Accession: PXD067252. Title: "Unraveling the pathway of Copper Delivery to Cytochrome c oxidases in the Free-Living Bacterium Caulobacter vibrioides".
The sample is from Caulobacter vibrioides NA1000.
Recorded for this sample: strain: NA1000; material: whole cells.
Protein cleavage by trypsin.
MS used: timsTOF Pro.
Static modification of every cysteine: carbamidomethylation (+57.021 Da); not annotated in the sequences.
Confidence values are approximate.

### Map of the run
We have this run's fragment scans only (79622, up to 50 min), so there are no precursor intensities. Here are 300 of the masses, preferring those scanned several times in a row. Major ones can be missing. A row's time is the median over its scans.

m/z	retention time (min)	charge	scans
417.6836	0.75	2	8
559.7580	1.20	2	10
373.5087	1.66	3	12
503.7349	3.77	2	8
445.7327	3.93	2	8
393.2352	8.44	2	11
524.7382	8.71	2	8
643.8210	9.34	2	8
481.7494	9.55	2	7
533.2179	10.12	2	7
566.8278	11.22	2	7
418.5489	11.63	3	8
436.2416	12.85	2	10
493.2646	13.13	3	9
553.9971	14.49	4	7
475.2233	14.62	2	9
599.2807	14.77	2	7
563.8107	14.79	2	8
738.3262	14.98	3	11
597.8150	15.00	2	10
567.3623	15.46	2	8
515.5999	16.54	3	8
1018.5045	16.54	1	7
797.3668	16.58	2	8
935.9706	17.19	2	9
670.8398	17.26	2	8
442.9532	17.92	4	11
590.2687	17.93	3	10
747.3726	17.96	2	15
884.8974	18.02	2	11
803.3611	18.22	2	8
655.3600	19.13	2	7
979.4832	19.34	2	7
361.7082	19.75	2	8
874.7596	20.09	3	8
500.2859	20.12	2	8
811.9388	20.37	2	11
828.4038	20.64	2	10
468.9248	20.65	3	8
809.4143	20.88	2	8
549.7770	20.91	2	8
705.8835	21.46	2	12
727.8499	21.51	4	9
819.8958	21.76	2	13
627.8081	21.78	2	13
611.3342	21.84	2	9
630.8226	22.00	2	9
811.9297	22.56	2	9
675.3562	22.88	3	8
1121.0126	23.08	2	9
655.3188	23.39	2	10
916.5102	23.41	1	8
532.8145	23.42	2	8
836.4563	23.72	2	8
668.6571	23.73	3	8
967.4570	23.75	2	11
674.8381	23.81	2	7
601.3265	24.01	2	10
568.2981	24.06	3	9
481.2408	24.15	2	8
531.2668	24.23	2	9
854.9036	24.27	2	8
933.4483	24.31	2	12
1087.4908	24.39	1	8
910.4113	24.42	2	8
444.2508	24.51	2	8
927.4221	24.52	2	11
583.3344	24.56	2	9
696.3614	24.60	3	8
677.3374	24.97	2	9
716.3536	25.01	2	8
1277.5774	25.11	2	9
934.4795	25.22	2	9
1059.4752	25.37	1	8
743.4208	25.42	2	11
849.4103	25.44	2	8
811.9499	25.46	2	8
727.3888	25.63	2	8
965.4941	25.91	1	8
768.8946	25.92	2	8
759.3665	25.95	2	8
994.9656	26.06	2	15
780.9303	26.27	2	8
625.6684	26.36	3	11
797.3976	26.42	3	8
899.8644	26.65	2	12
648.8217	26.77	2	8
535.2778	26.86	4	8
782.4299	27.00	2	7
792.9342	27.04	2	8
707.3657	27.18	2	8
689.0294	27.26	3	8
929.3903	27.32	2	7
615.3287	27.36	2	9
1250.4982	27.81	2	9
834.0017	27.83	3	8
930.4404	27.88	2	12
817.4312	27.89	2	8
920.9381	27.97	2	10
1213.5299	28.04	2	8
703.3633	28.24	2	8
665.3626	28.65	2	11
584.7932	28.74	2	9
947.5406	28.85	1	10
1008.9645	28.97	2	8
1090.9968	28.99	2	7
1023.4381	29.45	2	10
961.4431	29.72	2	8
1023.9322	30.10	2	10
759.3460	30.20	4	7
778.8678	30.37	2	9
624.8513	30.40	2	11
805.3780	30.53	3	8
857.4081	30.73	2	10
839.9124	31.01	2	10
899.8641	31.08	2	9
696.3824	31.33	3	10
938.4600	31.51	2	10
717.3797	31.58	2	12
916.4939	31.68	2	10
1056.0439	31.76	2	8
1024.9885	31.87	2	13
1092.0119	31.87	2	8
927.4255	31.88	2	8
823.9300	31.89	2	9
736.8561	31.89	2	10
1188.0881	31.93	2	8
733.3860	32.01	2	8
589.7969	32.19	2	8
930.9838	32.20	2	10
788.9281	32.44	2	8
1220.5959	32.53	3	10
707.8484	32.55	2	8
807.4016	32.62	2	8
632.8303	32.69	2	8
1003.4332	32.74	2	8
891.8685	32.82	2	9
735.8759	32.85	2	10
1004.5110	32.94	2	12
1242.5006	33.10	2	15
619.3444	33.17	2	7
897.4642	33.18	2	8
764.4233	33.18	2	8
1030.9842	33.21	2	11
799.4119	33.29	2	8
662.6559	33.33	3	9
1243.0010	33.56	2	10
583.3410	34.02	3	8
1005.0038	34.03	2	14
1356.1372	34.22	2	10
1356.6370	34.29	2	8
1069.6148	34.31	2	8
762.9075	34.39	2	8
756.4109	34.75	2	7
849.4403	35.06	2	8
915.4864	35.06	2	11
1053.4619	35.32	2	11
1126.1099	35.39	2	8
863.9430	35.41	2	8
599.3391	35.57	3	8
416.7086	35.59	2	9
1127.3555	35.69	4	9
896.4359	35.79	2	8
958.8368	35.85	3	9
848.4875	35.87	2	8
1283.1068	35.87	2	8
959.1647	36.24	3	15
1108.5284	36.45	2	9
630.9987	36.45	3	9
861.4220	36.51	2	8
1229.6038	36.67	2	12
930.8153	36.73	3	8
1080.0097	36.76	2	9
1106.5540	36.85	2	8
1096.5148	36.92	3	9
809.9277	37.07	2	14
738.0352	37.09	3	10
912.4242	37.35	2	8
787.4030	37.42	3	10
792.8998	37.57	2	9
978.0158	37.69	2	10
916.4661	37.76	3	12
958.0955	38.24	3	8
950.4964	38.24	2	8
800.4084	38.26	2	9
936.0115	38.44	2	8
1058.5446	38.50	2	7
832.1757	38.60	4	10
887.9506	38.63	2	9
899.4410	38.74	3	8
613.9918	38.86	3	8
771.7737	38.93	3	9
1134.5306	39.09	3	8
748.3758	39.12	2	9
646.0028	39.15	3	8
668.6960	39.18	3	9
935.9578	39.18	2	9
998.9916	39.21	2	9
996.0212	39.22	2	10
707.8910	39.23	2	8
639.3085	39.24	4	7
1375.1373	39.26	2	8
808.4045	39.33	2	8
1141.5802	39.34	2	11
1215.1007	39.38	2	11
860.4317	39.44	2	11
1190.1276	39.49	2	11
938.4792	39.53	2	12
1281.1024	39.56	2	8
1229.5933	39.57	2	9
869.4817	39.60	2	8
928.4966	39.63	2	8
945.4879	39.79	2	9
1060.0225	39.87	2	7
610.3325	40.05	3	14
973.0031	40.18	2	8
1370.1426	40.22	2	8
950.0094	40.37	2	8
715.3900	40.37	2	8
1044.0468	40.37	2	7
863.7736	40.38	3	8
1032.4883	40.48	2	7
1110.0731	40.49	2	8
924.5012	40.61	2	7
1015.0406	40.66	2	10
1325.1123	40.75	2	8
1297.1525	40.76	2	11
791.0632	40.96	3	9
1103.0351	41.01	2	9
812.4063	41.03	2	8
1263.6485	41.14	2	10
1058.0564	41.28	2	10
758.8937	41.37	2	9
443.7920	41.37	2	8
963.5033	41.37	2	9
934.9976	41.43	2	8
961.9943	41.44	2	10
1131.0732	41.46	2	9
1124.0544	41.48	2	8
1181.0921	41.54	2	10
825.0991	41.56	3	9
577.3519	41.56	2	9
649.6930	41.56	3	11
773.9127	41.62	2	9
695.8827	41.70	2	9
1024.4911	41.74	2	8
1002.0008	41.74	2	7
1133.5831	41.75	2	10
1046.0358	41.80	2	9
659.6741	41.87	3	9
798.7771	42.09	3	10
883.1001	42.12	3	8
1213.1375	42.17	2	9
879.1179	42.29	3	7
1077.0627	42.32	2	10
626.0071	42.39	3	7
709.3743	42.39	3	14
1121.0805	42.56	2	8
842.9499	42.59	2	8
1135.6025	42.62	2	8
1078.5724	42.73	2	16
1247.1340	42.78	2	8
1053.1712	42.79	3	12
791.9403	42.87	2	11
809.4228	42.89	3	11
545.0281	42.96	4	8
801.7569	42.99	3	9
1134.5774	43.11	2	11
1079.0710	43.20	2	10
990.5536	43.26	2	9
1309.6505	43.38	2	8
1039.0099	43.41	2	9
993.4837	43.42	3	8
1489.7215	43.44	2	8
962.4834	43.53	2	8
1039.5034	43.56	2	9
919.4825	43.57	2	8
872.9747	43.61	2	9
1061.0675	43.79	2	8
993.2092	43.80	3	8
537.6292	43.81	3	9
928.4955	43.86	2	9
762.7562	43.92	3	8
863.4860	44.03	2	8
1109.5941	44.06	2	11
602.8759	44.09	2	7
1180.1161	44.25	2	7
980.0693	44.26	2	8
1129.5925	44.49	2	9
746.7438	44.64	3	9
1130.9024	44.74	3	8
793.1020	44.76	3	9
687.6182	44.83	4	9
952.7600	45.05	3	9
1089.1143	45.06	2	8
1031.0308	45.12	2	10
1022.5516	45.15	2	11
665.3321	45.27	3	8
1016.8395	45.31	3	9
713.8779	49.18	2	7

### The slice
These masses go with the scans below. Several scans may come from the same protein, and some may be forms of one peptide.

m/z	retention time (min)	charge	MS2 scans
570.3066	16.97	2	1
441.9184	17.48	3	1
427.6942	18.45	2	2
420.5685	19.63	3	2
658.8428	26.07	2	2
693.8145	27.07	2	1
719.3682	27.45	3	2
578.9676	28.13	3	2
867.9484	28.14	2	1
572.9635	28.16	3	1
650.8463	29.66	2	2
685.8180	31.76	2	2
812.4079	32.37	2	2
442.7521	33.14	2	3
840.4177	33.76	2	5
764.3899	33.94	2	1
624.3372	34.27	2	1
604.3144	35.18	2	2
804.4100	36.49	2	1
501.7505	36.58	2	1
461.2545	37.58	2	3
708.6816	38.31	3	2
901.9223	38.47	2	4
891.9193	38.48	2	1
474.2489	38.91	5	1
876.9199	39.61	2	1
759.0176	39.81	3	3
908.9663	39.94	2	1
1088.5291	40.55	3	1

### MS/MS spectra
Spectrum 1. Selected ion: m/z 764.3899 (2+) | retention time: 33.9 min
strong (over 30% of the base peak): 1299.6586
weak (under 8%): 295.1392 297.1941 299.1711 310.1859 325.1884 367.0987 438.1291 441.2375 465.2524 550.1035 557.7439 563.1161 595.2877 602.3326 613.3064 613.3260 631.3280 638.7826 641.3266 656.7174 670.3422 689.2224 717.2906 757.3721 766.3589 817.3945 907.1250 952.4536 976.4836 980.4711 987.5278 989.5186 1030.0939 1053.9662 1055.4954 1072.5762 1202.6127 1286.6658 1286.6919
Peptide candidates:
#1 VEPGGLGTFPAEEPK [90%]
Ions assigned: 325.1884 int(PGGL); 641.3266 y13-H2O++; 670.3422 y6; 817.3945 y7; 1202.6127 y12; 1299.6586 y13

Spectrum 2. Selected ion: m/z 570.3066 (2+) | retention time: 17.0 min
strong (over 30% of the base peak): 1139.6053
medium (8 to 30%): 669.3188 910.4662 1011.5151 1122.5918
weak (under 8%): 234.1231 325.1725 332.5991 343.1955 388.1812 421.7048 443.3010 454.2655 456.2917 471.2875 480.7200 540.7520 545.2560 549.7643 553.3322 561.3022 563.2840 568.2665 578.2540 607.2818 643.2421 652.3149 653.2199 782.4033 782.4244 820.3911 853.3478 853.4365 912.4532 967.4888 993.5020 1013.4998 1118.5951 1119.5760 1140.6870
Peptide candidates:
#1 KTGALTYTER [99%]
Ions assigned: 343.1955 int(TGAL); 388.1812 y3-NH3; 454.2655 b5-NH3; 471.2875 b5; 561.3022 p-H2O++; 568.2665 y4; 669.3188 y5; 782.4033 y6; 853.4365 y7; 910.4662 y8; 993.5020 y9-H2O; 1011.5151 y9; 1139.6053 p

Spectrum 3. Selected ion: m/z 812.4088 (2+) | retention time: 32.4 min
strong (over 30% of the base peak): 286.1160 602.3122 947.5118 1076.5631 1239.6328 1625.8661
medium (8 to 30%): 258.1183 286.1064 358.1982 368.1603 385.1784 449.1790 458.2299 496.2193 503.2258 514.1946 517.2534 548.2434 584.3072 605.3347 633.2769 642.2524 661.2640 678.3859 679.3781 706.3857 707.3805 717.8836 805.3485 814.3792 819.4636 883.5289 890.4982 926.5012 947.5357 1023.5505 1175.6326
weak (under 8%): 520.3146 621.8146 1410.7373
Peptide candidates:
#1 GNNVYEGAITPM(+15.99)TLK [99%]
Ions assigned: 258.1183 a3; 286.1160 b3; 368.1603 b4-NH3; 385.1784 b4; 548.2434 b5; 605.3347 y5; 706.3857 y6; 805.3485 b8; 819.4636 y7; 883.5289 y9-CH4SO; 890.4982 y8; 947.5118 y9; 1076.5631 y10; 1175.6326 y11-CH4SO; 1239.6328 y11
Likely also present: SKADTVPFTPYATVK [z=2] - 602.3122 b6; 678.3859 y6; 926.5012 y8; 1023.5505 y9

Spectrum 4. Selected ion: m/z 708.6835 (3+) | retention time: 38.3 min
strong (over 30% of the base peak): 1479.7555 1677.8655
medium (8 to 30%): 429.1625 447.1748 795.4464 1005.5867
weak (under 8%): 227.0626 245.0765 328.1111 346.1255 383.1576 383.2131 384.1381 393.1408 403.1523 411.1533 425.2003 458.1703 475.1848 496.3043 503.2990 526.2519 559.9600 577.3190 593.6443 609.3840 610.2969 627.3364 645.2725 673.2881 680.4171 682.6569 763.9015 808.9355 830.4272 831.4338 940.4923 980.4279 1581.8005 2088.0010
Peptide candidates:
#1 EDTTPTPETM(+15.99)PLDALIAHR [99%]
Ions assigned: 227.0626 b2-H2O; 245.0765 b2; 328.1111 b3-H2O; 346.1255 b3; 383.2131 y3; 425.2003 int(PTPE); 429.1625 b4-H2O; 447.1748 b4; 475.1848 int(PETM(+15.99)); 496.3043 y4; 503.2990 y9++; 526.2519 int(PTPET); 593.6443 y16+++; 609.3840 y5; 627.3364 y11++; 645.2725 b6; 673.2881 int(PTPETM(+15.99)); 680.4171 y6; 795.4464 y7; 830.4272 y15-H2O++; 940.4923 y17++; 1005.5867 y9; 1479.7555 y13; 1677.8655 y15

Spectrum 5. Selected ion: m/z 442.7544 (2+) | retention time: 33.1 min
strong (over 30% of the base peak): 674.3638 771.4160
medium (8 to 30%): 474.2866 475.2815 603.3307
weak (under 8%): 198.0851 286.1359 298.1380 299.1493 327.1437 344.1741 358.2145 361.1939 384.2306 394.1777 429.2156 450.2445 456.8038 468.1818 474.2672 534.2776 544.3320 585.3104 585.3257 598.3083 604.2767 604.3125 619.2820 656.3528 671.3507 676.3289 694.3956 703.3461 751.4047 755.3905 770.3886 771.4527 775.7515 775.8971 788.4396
Peptide candidates:
#1 IPAEIWR [99%]
Ions assigned: 298.1380 int(PAE); 344.1741 y2-NH3; 361.1939 y2; 429.2156 int(EIW); 474.2866 y3; 585.3104 y4-H2O; 603.3307 y4; 656.3528 y5-H2O; 674.3638 y5; 771.4160 y6

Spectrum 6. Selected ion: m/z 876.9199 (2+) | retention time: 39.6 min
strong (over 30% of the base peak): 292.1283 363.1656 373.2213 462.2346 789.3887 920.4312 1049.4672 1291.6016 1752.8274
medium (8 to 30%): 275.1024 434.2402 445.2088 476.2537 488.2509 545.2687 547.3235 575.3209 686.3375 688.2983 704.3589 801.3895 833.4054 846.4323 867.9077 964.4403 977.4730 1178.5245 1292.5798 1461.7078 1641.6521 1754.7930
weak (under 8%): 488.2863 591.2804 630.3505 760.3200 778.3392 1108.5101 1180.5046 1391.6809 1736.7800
Peptide candidates:
#1 YQAVIEEMPFGDPTR [99%]
Ions assigned: 275.1024 b2-NH3; 292.1283 b2; 363.1656 b3; 373.2213 y3; 434.2402 a4; 445.2088 b4-NH3; 462.2346 b4; 488.2509 y4; 545.2687 y5; 547.3235 a5; 575.3209 b5; 704.3589 b6; 789.3887 y7; 833.4054 b7; 867.9077 p-H2O++; 920.4312 y8; 964.4403 b8; 1049.4672 y9; 1178.5245 y10; 1291.6016 y11; 1461.7078 y13; 1752.8274 p
Likely also present: TTLDESMMSEAAEIAR [z=2] - 488.2863 y4; 846.4323 y8; 977.4730 y9; 1108.5101 y10

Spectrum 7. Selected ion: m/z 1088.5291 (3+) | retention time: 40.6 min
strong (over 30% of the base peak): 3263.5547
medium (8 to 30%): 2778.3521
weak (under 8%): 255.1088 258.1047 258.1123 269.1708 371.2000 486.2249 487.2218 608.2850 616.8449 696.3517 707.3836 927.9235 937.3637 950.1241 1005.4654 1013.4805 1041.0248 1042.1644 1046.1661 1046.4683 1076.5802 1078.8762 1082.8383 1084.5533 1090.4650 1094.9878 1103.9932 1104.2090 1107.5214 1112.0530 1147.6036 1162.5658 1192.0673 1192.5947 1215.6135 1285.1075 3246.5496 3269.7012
Peptide candidates:
#1 GAELDPLWETADADRGNNVYEGAITPM(+15.99)TLK [60%]
Ions assigned: 258.1047 b3; 486.2249 b5; 696.3517 b7; 1076.5802 y10; 1082.8383 p-NH3+++; 2778.3521 y25; 3263.5547 p

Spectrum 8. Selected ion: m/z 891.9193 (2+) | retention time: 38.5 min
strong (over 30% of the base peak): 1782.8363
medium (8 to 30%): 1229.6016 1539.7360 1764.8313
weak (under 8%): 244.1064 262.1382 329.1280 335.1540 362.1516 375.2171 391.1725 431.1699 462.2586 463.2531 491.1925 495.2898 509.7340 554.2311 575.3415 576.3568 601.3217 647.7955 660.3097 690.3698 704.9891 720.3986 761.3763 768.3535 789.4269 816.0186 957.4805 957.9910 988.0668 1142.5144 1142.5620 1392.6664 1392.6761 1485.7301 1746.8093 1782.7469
Peptide candidates:
#1 GWFYSTDHVDISLDK [99%]
Ions assigned: 244.1064 b2; 262.1382 y2; 375.2171 y3; 391.1725 b3; 462.2586 y4; 554.2311 b4; 575.3415 y5; 690.3698 y6; 761.3763 y13-H2O++; 789.4269 y7; 1142.5620 y10; 1229.6016 y11; 1392.6664 y12; 1539.7360 y13

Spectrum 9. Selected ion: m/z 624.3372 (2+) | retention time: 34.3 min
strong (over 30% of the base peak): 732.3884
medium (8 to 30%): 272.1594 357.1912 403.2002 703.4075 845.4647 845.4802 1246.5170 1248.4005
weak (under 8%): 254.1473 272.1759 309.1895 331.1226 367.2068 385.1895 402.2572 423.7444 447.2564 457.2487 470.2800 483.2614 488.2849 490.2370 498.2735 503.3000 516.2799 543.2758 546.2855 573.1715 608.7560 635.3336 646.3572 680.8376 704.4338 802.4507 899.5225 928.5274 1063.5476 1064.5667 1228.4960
Peptide candidates: not identified

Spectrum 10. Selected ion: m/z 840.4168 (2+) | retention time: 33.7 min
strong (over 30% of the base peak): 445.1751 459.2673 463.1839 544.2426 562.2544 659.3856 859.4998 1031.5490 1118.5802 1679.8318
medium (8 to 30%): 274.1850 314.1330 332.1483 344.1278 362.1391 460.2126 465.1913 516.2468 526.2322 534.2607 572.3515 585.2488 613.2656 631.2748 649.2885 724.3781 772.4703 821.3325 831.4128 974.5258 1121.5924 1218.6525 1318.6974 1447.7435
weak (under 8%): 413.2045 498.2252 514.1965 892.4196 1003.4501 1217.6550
Peptide candidates:
#1 MTETVSGDSISLGQVR [99%]
Ions assigned: 274.1850 y2; 314.1330 int(TET-H2O); 332.1483 int(TET); 344.1278 b3-H2O; 362.1391 b3; 445.1751 b4-H2O; 459.2673 y4; 463.1839 b4; 534.2607 a5; 544.2426 b5-H2O; 562.2544 b5; 572.3515 y5; 631.2748 b6-H2O; 649.2885 b6; 659.3856 y6; 724.3781 y14++; 772.4703 y7; 821.3325 b8; 831.4128 p-H2O++; 859.4998 y8; 974.5258 y9; 1003.4501 b10-H2O; 1031.5490 y10; 1118.5802 y11; 1217.6550 y12; 1318.6974 y13; 1447.7435 y14; 1679.8318 p

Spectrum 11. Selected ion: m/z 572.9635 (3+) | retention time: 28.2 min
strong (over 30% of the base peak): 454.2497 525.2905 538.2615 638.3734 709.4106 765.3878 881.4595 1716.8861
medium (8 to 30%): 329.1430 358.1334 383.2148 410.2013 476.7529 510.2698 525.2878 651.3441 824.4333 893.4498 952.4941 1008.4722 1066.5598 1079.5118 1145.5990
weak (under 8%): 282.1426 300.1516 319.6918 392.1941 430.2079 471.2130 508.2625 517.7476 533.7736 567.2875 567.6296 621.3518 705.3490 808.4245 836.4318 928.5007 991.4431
Peptide candidates:
#1 QVAE(-18.01)QLNAGDALAAHAR [85%]
Ions assigned: 282.1426 b3-NH3; 319.6918 y6++; 358.1334 int(NAGD); 383.2148 y3; 392.1941 b4-H2O; 410.2013 b4; 454.2497 y4; 476.7529 y10++; 508.2625 y5-NH3; 510.2698 a5; 525.2905 y5; 533.7736 y11++; 538.2615 b5; 567.2875 p-NH3+++; 621.3518 y6-NH3; 638.3734 y6; 651.3441 b6; 709.4106 y7; 765.3878 b7; 824.4333 y8; 836.4318 b8; 881.4595 y9; 893.4498 b9; 952.4941 y10; 991.4431 b10-NH3; 1008.4722 b10; 1079.5118 b11; 1716.8861 p

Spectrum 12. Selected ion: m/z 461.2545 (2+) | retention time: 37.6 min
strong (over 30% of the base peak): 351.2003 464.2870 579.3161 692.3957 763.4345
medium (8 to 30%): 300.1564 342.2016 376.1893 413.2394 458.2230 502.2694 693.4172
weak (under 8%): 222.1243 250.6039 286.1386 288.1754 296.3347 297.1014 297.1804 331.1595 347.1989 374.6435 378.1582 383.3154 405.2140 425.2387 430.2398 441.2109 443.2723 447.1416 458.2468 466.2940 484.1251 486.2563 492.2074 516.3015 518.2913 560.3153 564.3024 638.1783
Peptide candidates:
#1 GTALDIFGK [99%]
Ions assigned: 300.1564 int(ALD); 342.2016 int(LDI); 351.2003 y3; 376.1893 int(DIF); 413.2394 int(ALDI); 458.2230 b5; 464.2870 y4; 579.3161 y5; 692.3957 y6; 763.4345 y7

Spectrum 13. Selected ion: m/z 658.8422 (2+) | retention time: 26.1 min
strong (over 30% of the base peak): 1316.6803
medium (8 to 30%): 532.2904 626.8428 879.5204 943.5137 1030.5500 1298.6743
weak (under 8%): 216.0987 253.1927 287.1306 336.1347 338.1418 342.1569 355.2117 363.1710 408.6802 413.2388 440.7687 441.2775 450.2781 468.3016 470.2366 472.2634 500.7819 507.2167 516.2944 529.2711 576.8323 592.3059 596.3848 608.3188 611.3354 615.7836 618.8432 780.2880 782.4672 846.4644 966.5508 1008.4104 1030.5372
Peptide candidates:
#1 TGGASPWKPM(+15.99)LR [99%]
Ions assigned: 216.0987 b3; 472.2634 y7++; 532.2904 y4; 596.3848 y5-CH4SO; 608.3188 y11++; 626.8428 p-CH4SO++; 782.4672 y6-CH4SO; 846.4644 y6; 879.5204 y7-CH4SO; 943.5137 y7; 966.5508 y8-CH4SO; 1030.5500 y8; 1316.6803 p

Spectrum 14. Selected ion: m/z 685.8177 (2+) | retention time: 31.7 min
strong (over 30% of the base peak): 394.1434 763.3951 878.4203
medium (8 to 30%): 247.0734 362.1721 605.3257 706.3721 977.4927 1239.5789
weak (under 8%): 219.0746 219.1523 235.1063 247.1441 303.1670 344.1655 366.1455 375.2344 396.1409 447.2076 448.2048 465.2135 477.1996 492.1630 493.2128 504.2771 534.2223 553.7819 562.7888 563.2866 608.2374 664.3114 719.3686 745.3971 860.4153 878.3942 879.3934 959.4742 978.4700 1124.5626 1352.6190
Peptide candidates:
#1 MDFVDGTTETVR [99%]
Ions assigned: 247.0734 b2; 247.1441 int(FV); 362.1721 int(DFV); 366.1455 a3; 375.2344 y3; 394.1434 b3; 465.2135 a4; 477.1996 int(DFVD); 493.2128 b4; 504.2771 y4; 553.7819 y10-H2O++; 562.7888 y10++; 605.3257 y5; 608.2374 b5; 706.3721 y6; 763.3951 y7; 860.4153 y8-H2O; 878.4203 y8; 959.4742 y9-H2O; 977.4927 y9; 1124.5626 y10; 1239.5789 y11

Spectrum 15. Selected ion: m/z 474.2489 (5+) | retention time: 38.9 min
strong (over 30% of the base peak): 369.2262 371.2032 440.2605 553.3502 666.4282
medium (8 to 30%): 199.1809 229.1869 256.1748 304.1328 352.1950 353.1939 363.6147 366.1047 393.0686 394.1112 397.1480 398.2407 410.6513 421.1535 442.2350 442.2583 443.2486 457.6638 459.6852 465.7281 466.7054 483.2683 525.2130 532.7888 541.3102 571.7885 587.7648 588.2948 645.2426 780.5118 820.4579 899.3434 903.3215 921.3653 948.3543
Peptide candidates: none found

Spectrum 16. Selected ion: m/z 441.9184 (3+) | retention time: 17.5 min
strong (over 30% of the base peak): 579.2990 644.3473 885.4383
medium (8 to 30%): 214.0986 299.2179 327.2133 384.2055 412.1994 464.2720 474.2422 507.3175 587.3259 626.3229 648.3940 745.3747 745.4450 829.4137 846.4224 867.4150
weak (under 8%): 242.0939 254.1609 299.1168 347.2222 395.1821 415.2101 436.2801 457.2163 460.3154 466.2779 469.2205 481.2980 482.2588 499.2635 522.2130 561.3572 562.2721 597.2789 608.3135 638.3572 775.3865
Peptide candidates:
#1 RVAHDPSTLTVK [99%]
Ions assigned: 299.2179 a3; 327.2133 b3; 347.2222 y3; 436.2801 a4; 460.3154 y4; 464.2720 b4; 499.2635 y9++; 561.3572 y5; 562.2721 b5-NH3; 579.2990 b5; 648.3940 y6; 745.3747 b7-H2O; 745.4450 y7; 846.4224 b8-H2O

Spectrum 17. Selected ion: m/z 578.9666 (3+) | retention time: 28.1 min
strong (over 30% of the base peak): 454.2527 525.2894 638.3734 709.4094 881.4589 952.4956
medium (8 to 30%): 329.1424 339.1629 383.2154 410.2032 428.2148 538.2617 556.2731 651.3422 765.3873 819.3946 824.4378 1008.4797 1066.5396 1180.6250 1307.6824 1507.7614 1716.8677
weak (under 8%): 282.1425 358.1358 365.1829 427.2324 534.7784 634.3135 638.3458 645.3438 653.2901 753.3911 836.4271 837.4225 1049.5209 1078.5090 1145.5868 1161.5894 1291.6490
Compared with scan 11, the neutral mass is about 18.01 Da heavier. The peaks in common include that scan's y3, y4, y5, y6, y7, y8, y9 and y10. Moved by the same mass: that scan's b4 to 428.2148, b5 to 556.2731.
Peptide candidates:
#1 QVAEQLNAGDALAAHAR [99%]
Ions assigned: 282.1425 b3-NH3; 358.1358 int(NAGD); 383.2154 y3; 410.2032 b4-H2O; 427.2324 int(QLNA); 428.2148 b4; 454.2527 y4; 525.2894 y5; 538.2617 b5-H2O; 556.2731 b5; 638.3734 y6; 645.3438 y13-H2O++; 651.3422 b6-H2O; 709.4094 y7; 765.3873 b7-H2O; 824.4378 y8; 836.4271 b8-H2O; 881.4589 y9; 952.4956 y10; 1008.4797 b10-H2O; 1049.5209 y11-NH3; 1066.5396 y11; 1307.6824 y13; 1507.7614 y15

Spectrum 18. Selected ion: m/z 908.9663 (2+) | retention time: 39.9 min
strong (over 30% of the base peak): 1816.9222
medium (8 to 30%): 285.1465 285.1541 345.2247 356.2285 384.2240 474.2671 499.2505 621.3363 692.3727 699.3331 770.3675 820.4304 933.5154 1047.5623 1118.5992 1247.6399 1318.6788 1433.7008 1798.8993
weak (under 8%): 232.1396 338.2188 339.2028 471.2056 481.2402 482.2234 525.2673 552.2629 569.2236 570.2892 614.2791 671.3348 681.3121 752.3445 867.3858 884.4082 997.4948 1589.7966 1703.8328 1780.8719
Peptide candidates:
#1 LNGVDAEANLQAFELGR [99%]
Ions assigned: 232.1396 y2; 285.1541 b3; 345.2247 y3; 356.2285 a4; 384.2240 b4; 474.2671 y4; 481.2402 b5-H2O; 482.2234 b5-NH3; 499.2505 b5; 570.2892 b6; 621.3363 y5; 671.3348 a7; 692.3727 y6; 699.3331 b7; 770.3675 b8; 820.4304 y7; 867.3858 b9-NH3; 884.4082 b9; 933.5154 y8; 997.4948 b10; 1047.5623 y9; 1118.5992 y10; 1247.6399 y11; 1318.6788 y12; 1433.7008 y13; 1589.7966 y15; 1703.8328 y16; 1816.9222 p

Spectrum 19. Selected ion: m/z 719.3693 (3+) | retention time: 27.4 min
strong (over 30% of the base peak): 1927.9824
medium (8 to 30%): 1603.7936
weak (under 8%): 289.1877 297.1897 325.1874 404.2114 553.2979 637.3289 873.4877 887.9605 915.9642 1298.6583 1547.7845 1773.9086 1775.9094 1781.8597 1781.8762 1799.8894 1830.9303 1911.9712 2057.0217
Relative to scan 1, this peptide measures about 628.32 Da heavier. Shifted by that mass: that scan's y6 to 1298.6583 (y12 here), y12 to 1830.9303 (y18 here), y13 to 1927.9824 (y19 here).
Peptide candidates:
#1 VEPGGLGTFPAEEPKKDDAAK [90%]
Ions assigned: 289.1877 y3; 325.1874 int(PGGL); 404.2114 y4; 553.2979 b6; 915.9642 y18++; 1298.6583 y12; 1603.7936 y15; 1773.9086 y17; 1830.9303 y18; 1927.9824 y19; 2057.0217 y20

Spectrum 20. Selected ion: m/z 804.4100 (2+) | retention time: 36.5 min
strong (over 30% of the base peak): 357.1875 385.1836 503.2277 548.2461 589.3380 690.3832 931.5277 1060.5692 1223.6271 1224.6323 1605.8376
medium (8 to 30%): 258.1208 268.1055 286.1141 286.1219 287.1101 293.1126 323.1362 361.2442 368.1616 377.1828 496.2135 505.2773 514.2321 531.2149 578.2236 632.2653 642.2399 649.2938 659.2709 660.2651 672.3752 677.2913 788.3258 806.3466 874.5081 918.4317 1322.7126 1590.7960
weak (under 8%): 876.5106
Against scan 3, the neutral mass is about 16.00 Da lighter. Shared peaks include that scan's b3, b4 and b5. Shifted by that mass: that scan's y5 to 589.3380, y6 to 690.3832, y8 to 874.5081, y9 to 931.5277, y10 to 1060.5692.
Peptide candidates:
#1 GNNVYEGAITPMTLK [99%]
Ions assigned: 258.1208 a3; 268.1055 b3-H2O; 286.1141 b3; 293.1126 int(YE); 357.1875 a4; 361.2442 y3; 377.1828 int(NVY); 385.1836 b4; 531.2149 b5-NH3; 548.2461 b5; 589.3380 y5; 649.2938 a6; 660.2651 b6-NH3; 672.3752 y6-H2O; 677.2913 b6; 690.3832 y6; 788.3258 b8-NH3; 874.5081 y8; 918.4317 b9; 931.5277 y9; 1060.5692 y10; 1223.6271 y11; 1322.7126 y12

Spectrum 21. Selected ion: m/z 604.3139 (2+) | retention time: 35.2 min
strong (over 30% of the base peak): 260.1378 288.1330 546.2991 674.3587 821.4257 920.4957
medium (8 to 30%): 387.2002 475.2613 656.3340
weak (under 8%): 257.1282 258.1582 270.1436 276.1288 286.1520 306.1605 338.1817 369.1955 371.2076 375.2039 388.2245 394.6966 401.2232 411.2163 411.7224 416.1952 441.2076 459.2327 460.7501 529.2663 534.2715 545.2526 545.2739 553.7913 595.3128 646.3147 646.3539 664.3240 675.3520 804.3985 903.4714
Peptide candidates:
#1 TWVFQASNVR [99%]
Ions assigned: 258.1582 int(WV-CO); 260.1378 a2; 286.1520 int(WV); 288.1330 b2; 369.1955 b3-H2O; 371.2076 y3-NH3; 375.2039 int(VFQ); 387.2002 b3; 388.2245 y3; 411.2163 y7++; 460.7501 y8++; 475.2613 y4; 529.2663 y5-NH3; 534.2715 b4; 545.2739 y9-NH3++; 546.2991 y5; 553.7913 y9++; 595.3128 p-H2O++; 674.3587 y6; 804.3985 y7-NH3; 821.4257 y7; 903.4714 y8-NH3; 920.4957 y8

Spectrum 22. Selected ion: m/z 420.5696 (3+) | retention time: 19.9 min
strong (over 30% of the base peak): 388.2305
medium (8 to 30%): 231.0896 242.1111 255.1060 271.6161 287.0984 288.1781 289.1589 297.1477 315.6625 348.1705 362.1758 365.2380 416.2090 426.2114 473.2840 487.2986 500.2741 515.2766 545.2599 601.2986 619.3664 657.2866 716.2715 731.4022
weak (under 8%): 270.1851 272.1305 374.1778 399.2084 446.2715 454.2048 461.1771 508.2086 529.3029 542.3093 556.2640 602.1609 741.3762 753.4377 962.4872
Peptide candidates:
#1 IGKTEETIVGGR [90%]
Ions assigned: 272.1305 y3-NH3; 289.1589 y3; 388.2305 y4; 529.3029 b5; 731.4022 y7; 741.3762 b7-H2O

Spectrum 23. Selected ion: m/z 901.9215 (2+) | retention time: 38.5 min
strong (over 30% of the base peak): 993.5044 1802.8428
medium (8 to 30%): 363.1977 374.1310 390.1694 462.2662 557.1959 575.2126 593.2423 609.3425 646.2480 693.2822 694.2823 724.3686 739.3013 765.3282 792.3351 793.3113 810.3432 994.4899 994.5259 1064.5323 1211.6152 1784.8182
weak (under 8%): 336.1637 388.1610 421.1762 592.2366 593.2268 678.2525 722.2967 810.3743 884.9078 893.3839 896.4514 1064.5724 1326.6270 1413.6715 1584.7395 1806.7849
Peptide candidates:
#1 AFGNSDFAPTADFVTSR [99%]
Ions assigned: 363.1977 y3; 374.1310 int(GNSD); 390.1694 b4; 462.2662 y4; 575.2126 b6-NH3; 592.2366 b6; 609.3425 y5; 724.3686 y6; 739.3013 b7; 792.3351 b8-H2O; 793.3113 b8-NH3; 810.3432 b8; 896.4514 y8; 993.5044 y9; 1064.5323 y10; 1211.6152 y11; 1326.6270 y12; 1413.6715 y13; 1584.7395 y15; 1802.8428 p

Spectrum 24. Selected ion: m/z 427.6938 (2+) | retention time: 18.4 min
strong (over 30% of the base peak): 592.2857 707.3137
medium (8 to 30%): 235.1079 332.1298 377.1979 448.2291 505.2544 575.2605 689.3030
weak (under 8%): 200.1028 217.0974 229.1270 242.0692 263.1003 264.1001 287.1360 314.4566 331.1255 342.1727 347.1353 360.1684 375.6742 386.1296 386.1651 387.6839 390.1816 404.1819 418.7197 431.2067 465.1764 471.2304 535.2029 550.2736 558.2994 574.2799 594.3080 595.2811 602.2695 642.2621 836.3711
Peptide candidates:
#1 FDSGAMAR [99%]
Ions assigned: 229.1270 y2-NH3; 235.1079 a2; 263.1003 b2; 331.1255 int(DSGA); 332.1298 b3-H2O; 347.1353 int(SGAM); 360.1684 y3-NH3; 377.1979 y3; 431.2067 y4-NH3; 448.2291 y4; 505.2544 y5; 574.2799 y6-H2O; 575.2605 y6-NH3; 592.2857 y6; 689.3030 y7-H2O; 707.3137 y7

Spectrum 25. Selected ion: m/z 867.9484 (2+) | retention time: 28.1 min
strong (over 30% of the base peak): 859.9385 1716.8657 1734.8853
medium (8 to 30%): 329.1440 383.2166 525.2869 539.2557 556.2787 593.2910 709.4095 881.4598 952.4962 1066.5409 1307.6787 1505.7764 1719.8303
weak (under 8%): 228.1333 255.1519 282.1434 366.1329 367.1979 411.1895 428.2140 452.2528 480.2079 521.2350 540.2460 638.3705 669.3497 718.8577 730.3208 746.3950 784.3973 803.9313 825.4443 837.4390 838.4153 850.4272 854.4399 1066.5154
Same neutral mass as scan 17, at another charge and at about the same time. Shared peaks include scan 17's y3, y5, y6, y7, y9, y10, y11 and y13.
Peptide candidates:
#1 QVAEQLNAGDALAAHAR [99%]
Ions assigned: 228.1333 b2; 282.1434 b3-NH3; 329.1440 int(AEQ); 383.2166 y3; 411.1895 b4-NH3; 428.2140 b4; 525.2869 y5; 539.2557 b5-NH3; 556.2787 b5; 638.3705 y6; 669.3497 b6; 709.4095 y7; 718.8577 y14++; 803.9313 y16++; 854.4399 b8; 881.4598 y9; 952.4962 y10; 1066.5409 y11; 1307.6787 y13; 1734.8853 p

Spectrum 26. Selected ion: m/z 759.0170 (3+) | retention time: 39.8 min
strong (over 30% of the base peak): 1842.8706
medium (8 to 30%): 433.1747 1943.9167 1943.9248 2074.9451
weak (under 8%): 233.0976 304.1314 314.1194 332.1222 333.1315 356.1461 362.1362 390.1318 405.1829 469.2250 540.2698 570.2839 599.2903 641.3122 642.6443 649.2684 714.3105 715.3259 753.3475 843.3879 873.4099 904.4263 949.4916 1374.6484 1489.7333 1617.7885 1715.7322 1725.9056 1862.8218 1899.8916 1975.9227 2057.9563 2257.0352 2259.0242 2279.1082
Peptide candidates:
#1 AEMTPEELAAQDFKDNFYR [90%]
Ions assigned: 233.0976 int(MT); 304.1314 a3; 314.1194 b3-H2O; 332.1222 b3; 356.1461 int(PEE); 362.1362 int(EMT); 405.1829 a4; 433.1747 b4; 469.2250 int(PEEL); 540.2698 int(PEELA); 599.2903 y4; 714.3105 y5; 753.3475 p-NH3+++; 873.4099 y14++; 1374.6484 y11; 1842.8706 y15; 1943.9167 y16; 2057.9563 y17-NH3; 2074.9451 y17

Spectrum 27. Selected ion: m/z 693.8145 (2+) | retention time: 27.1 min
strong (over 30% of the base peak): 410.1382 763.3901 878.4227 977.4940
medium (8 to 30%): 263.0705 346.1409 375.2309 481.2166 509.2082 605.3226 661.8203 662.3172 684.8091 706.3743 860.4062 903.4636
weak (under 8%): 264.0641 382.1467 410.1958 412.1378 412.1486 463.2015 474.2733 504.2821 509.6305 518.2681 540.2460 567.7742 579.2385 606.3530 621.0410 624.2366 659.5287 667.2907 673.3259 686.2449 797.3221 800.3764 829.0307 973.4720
Compared with scan 14, this peptide measures about 15.99 Da heavier. Shared peaks include that scan's y3, y4, y5, y6, y7, y8 and y9. Moved by the same mass: scan 14's b2 to 263.0705, b3 to 410.1382, b4 to 509.2082, b5 to 624.2366.
Peptide candidates:
#1 M(+15.99)DFVDGTTETVR [99%]
Ions assigned: 263.0705 b2; 346.1409 b3-CH4SO; 375.2309 y3; 382.1467 a3; 410.1382 b3; 504.2821 y4; 509.2082 b4; 605.3226 y5; 624.2366 b5; 661.8203 p-CH4SO++; 662.3172 p-CH4SO++ 13C; 684.8091 p-H2O++; 706.3743 y6; 763.3901 y7; 860.4062 y8-H2O; 878.4227 y8; 977.4940 y9

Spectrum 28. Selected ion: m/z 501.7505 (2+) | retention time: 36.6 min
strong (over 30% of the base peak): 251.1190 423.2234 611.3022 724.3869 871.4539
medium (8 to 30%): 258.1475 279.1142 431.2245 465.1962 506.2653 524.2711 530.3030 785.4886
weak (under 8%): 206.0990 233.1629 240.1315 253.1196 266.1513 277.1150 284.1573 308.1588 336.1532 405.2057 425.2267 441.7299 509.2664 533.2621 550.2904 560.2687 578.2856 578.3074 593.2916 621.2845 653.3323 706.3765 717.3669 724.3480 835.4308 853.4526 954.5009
Peptide candidates:
#1 MFLSTFEK [99%]
Ions assigned: 251.1190 a2; 258.1475 y2-H2O; 279.1142 b2; 336.1532 int(STF); 423.2234 y3; 465.1962 int(STFE); 506.2653 y4-H2O; 524.2711 y4; 593.2916 y5-H2O; 611.3022 y5; 706.3765 y6-H2O; 724.3869 y6; 871.4539 y7

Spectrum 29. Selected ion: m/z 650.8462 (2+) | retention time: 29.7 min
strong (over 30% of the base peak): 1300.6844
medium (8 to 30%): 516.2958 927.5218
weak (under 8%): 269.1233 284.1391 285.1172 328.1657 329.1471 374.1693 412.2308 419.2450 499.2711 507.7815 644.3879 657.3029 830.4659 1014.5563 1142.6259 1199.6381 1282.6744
Compared with scan 13, this peptide measures about 15.99 Da lighter. Moved by the same mass: that scan's y4 to 516.2958, y6 to 830.4659, y7 to 927.5218, y8 to 1014.5563.
Peptide candidates:
#1 TGGASPWKPMLR [99%]
Ions assigned: 269.1233 b4-H2O; 374.1693 b5; 419.2450 y3; 499.2711 y4-NH3; 507.7815 y8++; 516.2958 y4; 644.3879 y5; 657.3029 b7; 830.4659 y6; 927.5218 y7; 1014.5563 y8; 1142.6259 y10; 1199.6381 y11; 1300.6844 p

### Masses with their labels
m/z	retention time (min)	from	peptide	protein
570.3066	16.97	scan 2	KTGALTYTER	Membrane alanine aminopeptidase (A0A0H3C5Y0)
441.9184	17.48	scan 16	RVAHDPSTLTVK	vor
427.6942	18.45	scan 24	FDSGAMAR	vor
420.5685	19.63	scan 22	IGKTEETIVGGR	vor
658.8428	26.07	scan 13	TGGASPWKPM(+15.99)LR	Nodulin-21 / CCC1-related protein (A0A0H3C5H0)
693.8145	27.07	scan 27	M(+15.99)DFVDGTTETVR	Membrane alanine aminopeptidase (A0A0H3C5Y0)
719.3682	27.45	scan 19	VEPGGLGTFPAEEPKKDDAAK	Membrane alanine aminopeptidase (A0A0H3C5Y0)
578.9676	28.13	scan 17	QVAEQLNAGDALAAHAR	Nodulin-21 / CCC1-related protein (A0A0H3C5H0)
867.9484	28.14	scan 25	QVAEQLNAGDALAAHAR	Nodulin-21 / CCC1-related protein (A0A0H3C5H0)
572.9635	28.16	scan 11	QVAE(-18.01)QLNAGDALAAHAR	Nodulin-21 / CCC1-related protein (A0A0H3C5H0)
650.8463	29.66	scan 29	TGGASPWKPMLR	Nodulin-21 / CCC1-related protein (A0A0H3C5H0)
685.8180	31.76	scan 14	MDFVDGTTETVR	Membrane alanine aminopeptidase (A0A0H3C5Y0)
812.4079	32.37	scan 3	GNNVYEGAITPM(+15.99)TLK	Membrane alanine aminopeptidase (A0A0H3C5Y0)
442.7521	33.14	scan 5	IPAEIWR	Membrane alanine aminopeptidase (A0A0H3C5Y0)
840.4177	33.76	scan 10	MTETVSGDSISLGQVR	Membrane alanine aminopeptidase (A0A0H3C5Y0)
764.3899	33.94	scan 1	VEPGGLGTFPAEEPK	Membrane alanine aminopeptidase (A0A0H3C5Y0)
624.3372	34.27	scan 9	no label	-
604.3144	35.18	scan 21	TWVFQASNVR	Membrane alanine aminopeptidase (A0A0H3C5Y0)
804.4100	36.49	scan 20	GNNVYEGAITPMTLK	Membrane alanine aminopeptidase (A0A0H3C5Y0)
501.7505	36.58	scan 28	MFLSTFEK	mraZ
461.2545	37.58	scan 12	GTALDIFGK	vor
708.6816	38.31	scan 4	EDTTPTPETM(+15.99)PLDALIAHR	vor
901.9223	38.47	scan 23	AFGNSDFAPTADFVTSR	vor
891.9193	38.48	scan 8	GWFYSTDHVDISLDK	Membrane alanine aminopeptidase (A0A0H3C5Y0)
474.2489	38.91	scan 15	no label	-
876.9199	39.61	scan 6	YQAVIEEMPFGDPTR	mraZ
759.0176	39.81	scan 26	AEMTPEELAAQDFKDNFYR	Membrane alanine aminopeptidase (A0A0H3C5Y0)
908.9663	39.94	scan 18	LNGVDAEANLQAFELGR	vor
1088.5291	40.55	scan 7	GAELDPLWETADADRGNNVYEGAITPM(+15.99)TLK (uncertain)	Membrane alanine aminopeptidase (A0A0H3C5Y0), if the peptide is right

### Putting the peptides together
- Scans 1, 2, 3, 5, 8, 10, 14, 19, 20, 21, 26 and 27: 10 peptides of Membrane alanine aminopeptidase (CCNA_01202, A0A0H3C5Y0). These scans cover residues 121-136, 321-330, 427-436, 584-598, 669-687, 704-722, 755-769 and 787-807 of its 807 residues. Scan 7 may belong here too.
- Scans 4, 12, 16, 18, 22, 23 and 24: 7 peptides of 2-oxoacid ferredoxin oxidoreductase Vor (vor, A0A0H3CCR2). These scans cover residues 771-782, 815-831, 835-842, 897-944 and 1068-1076 of its 1146 residues.
- Scans 6 and 28: 2 peptides of Transcriptional regulator MraZ (mraZ, B8H0A3). These scans cover residues 1-8 and 55-69 of its 156 residues.
- Scans 11, 13, 17, 25 and 29: 2 peptides of Nodulin-21 / CCC1-related protein (CCNA_00754, A0A0H3C5H0). These scans cover residues 118-134 and 199-210 of its 233 residues.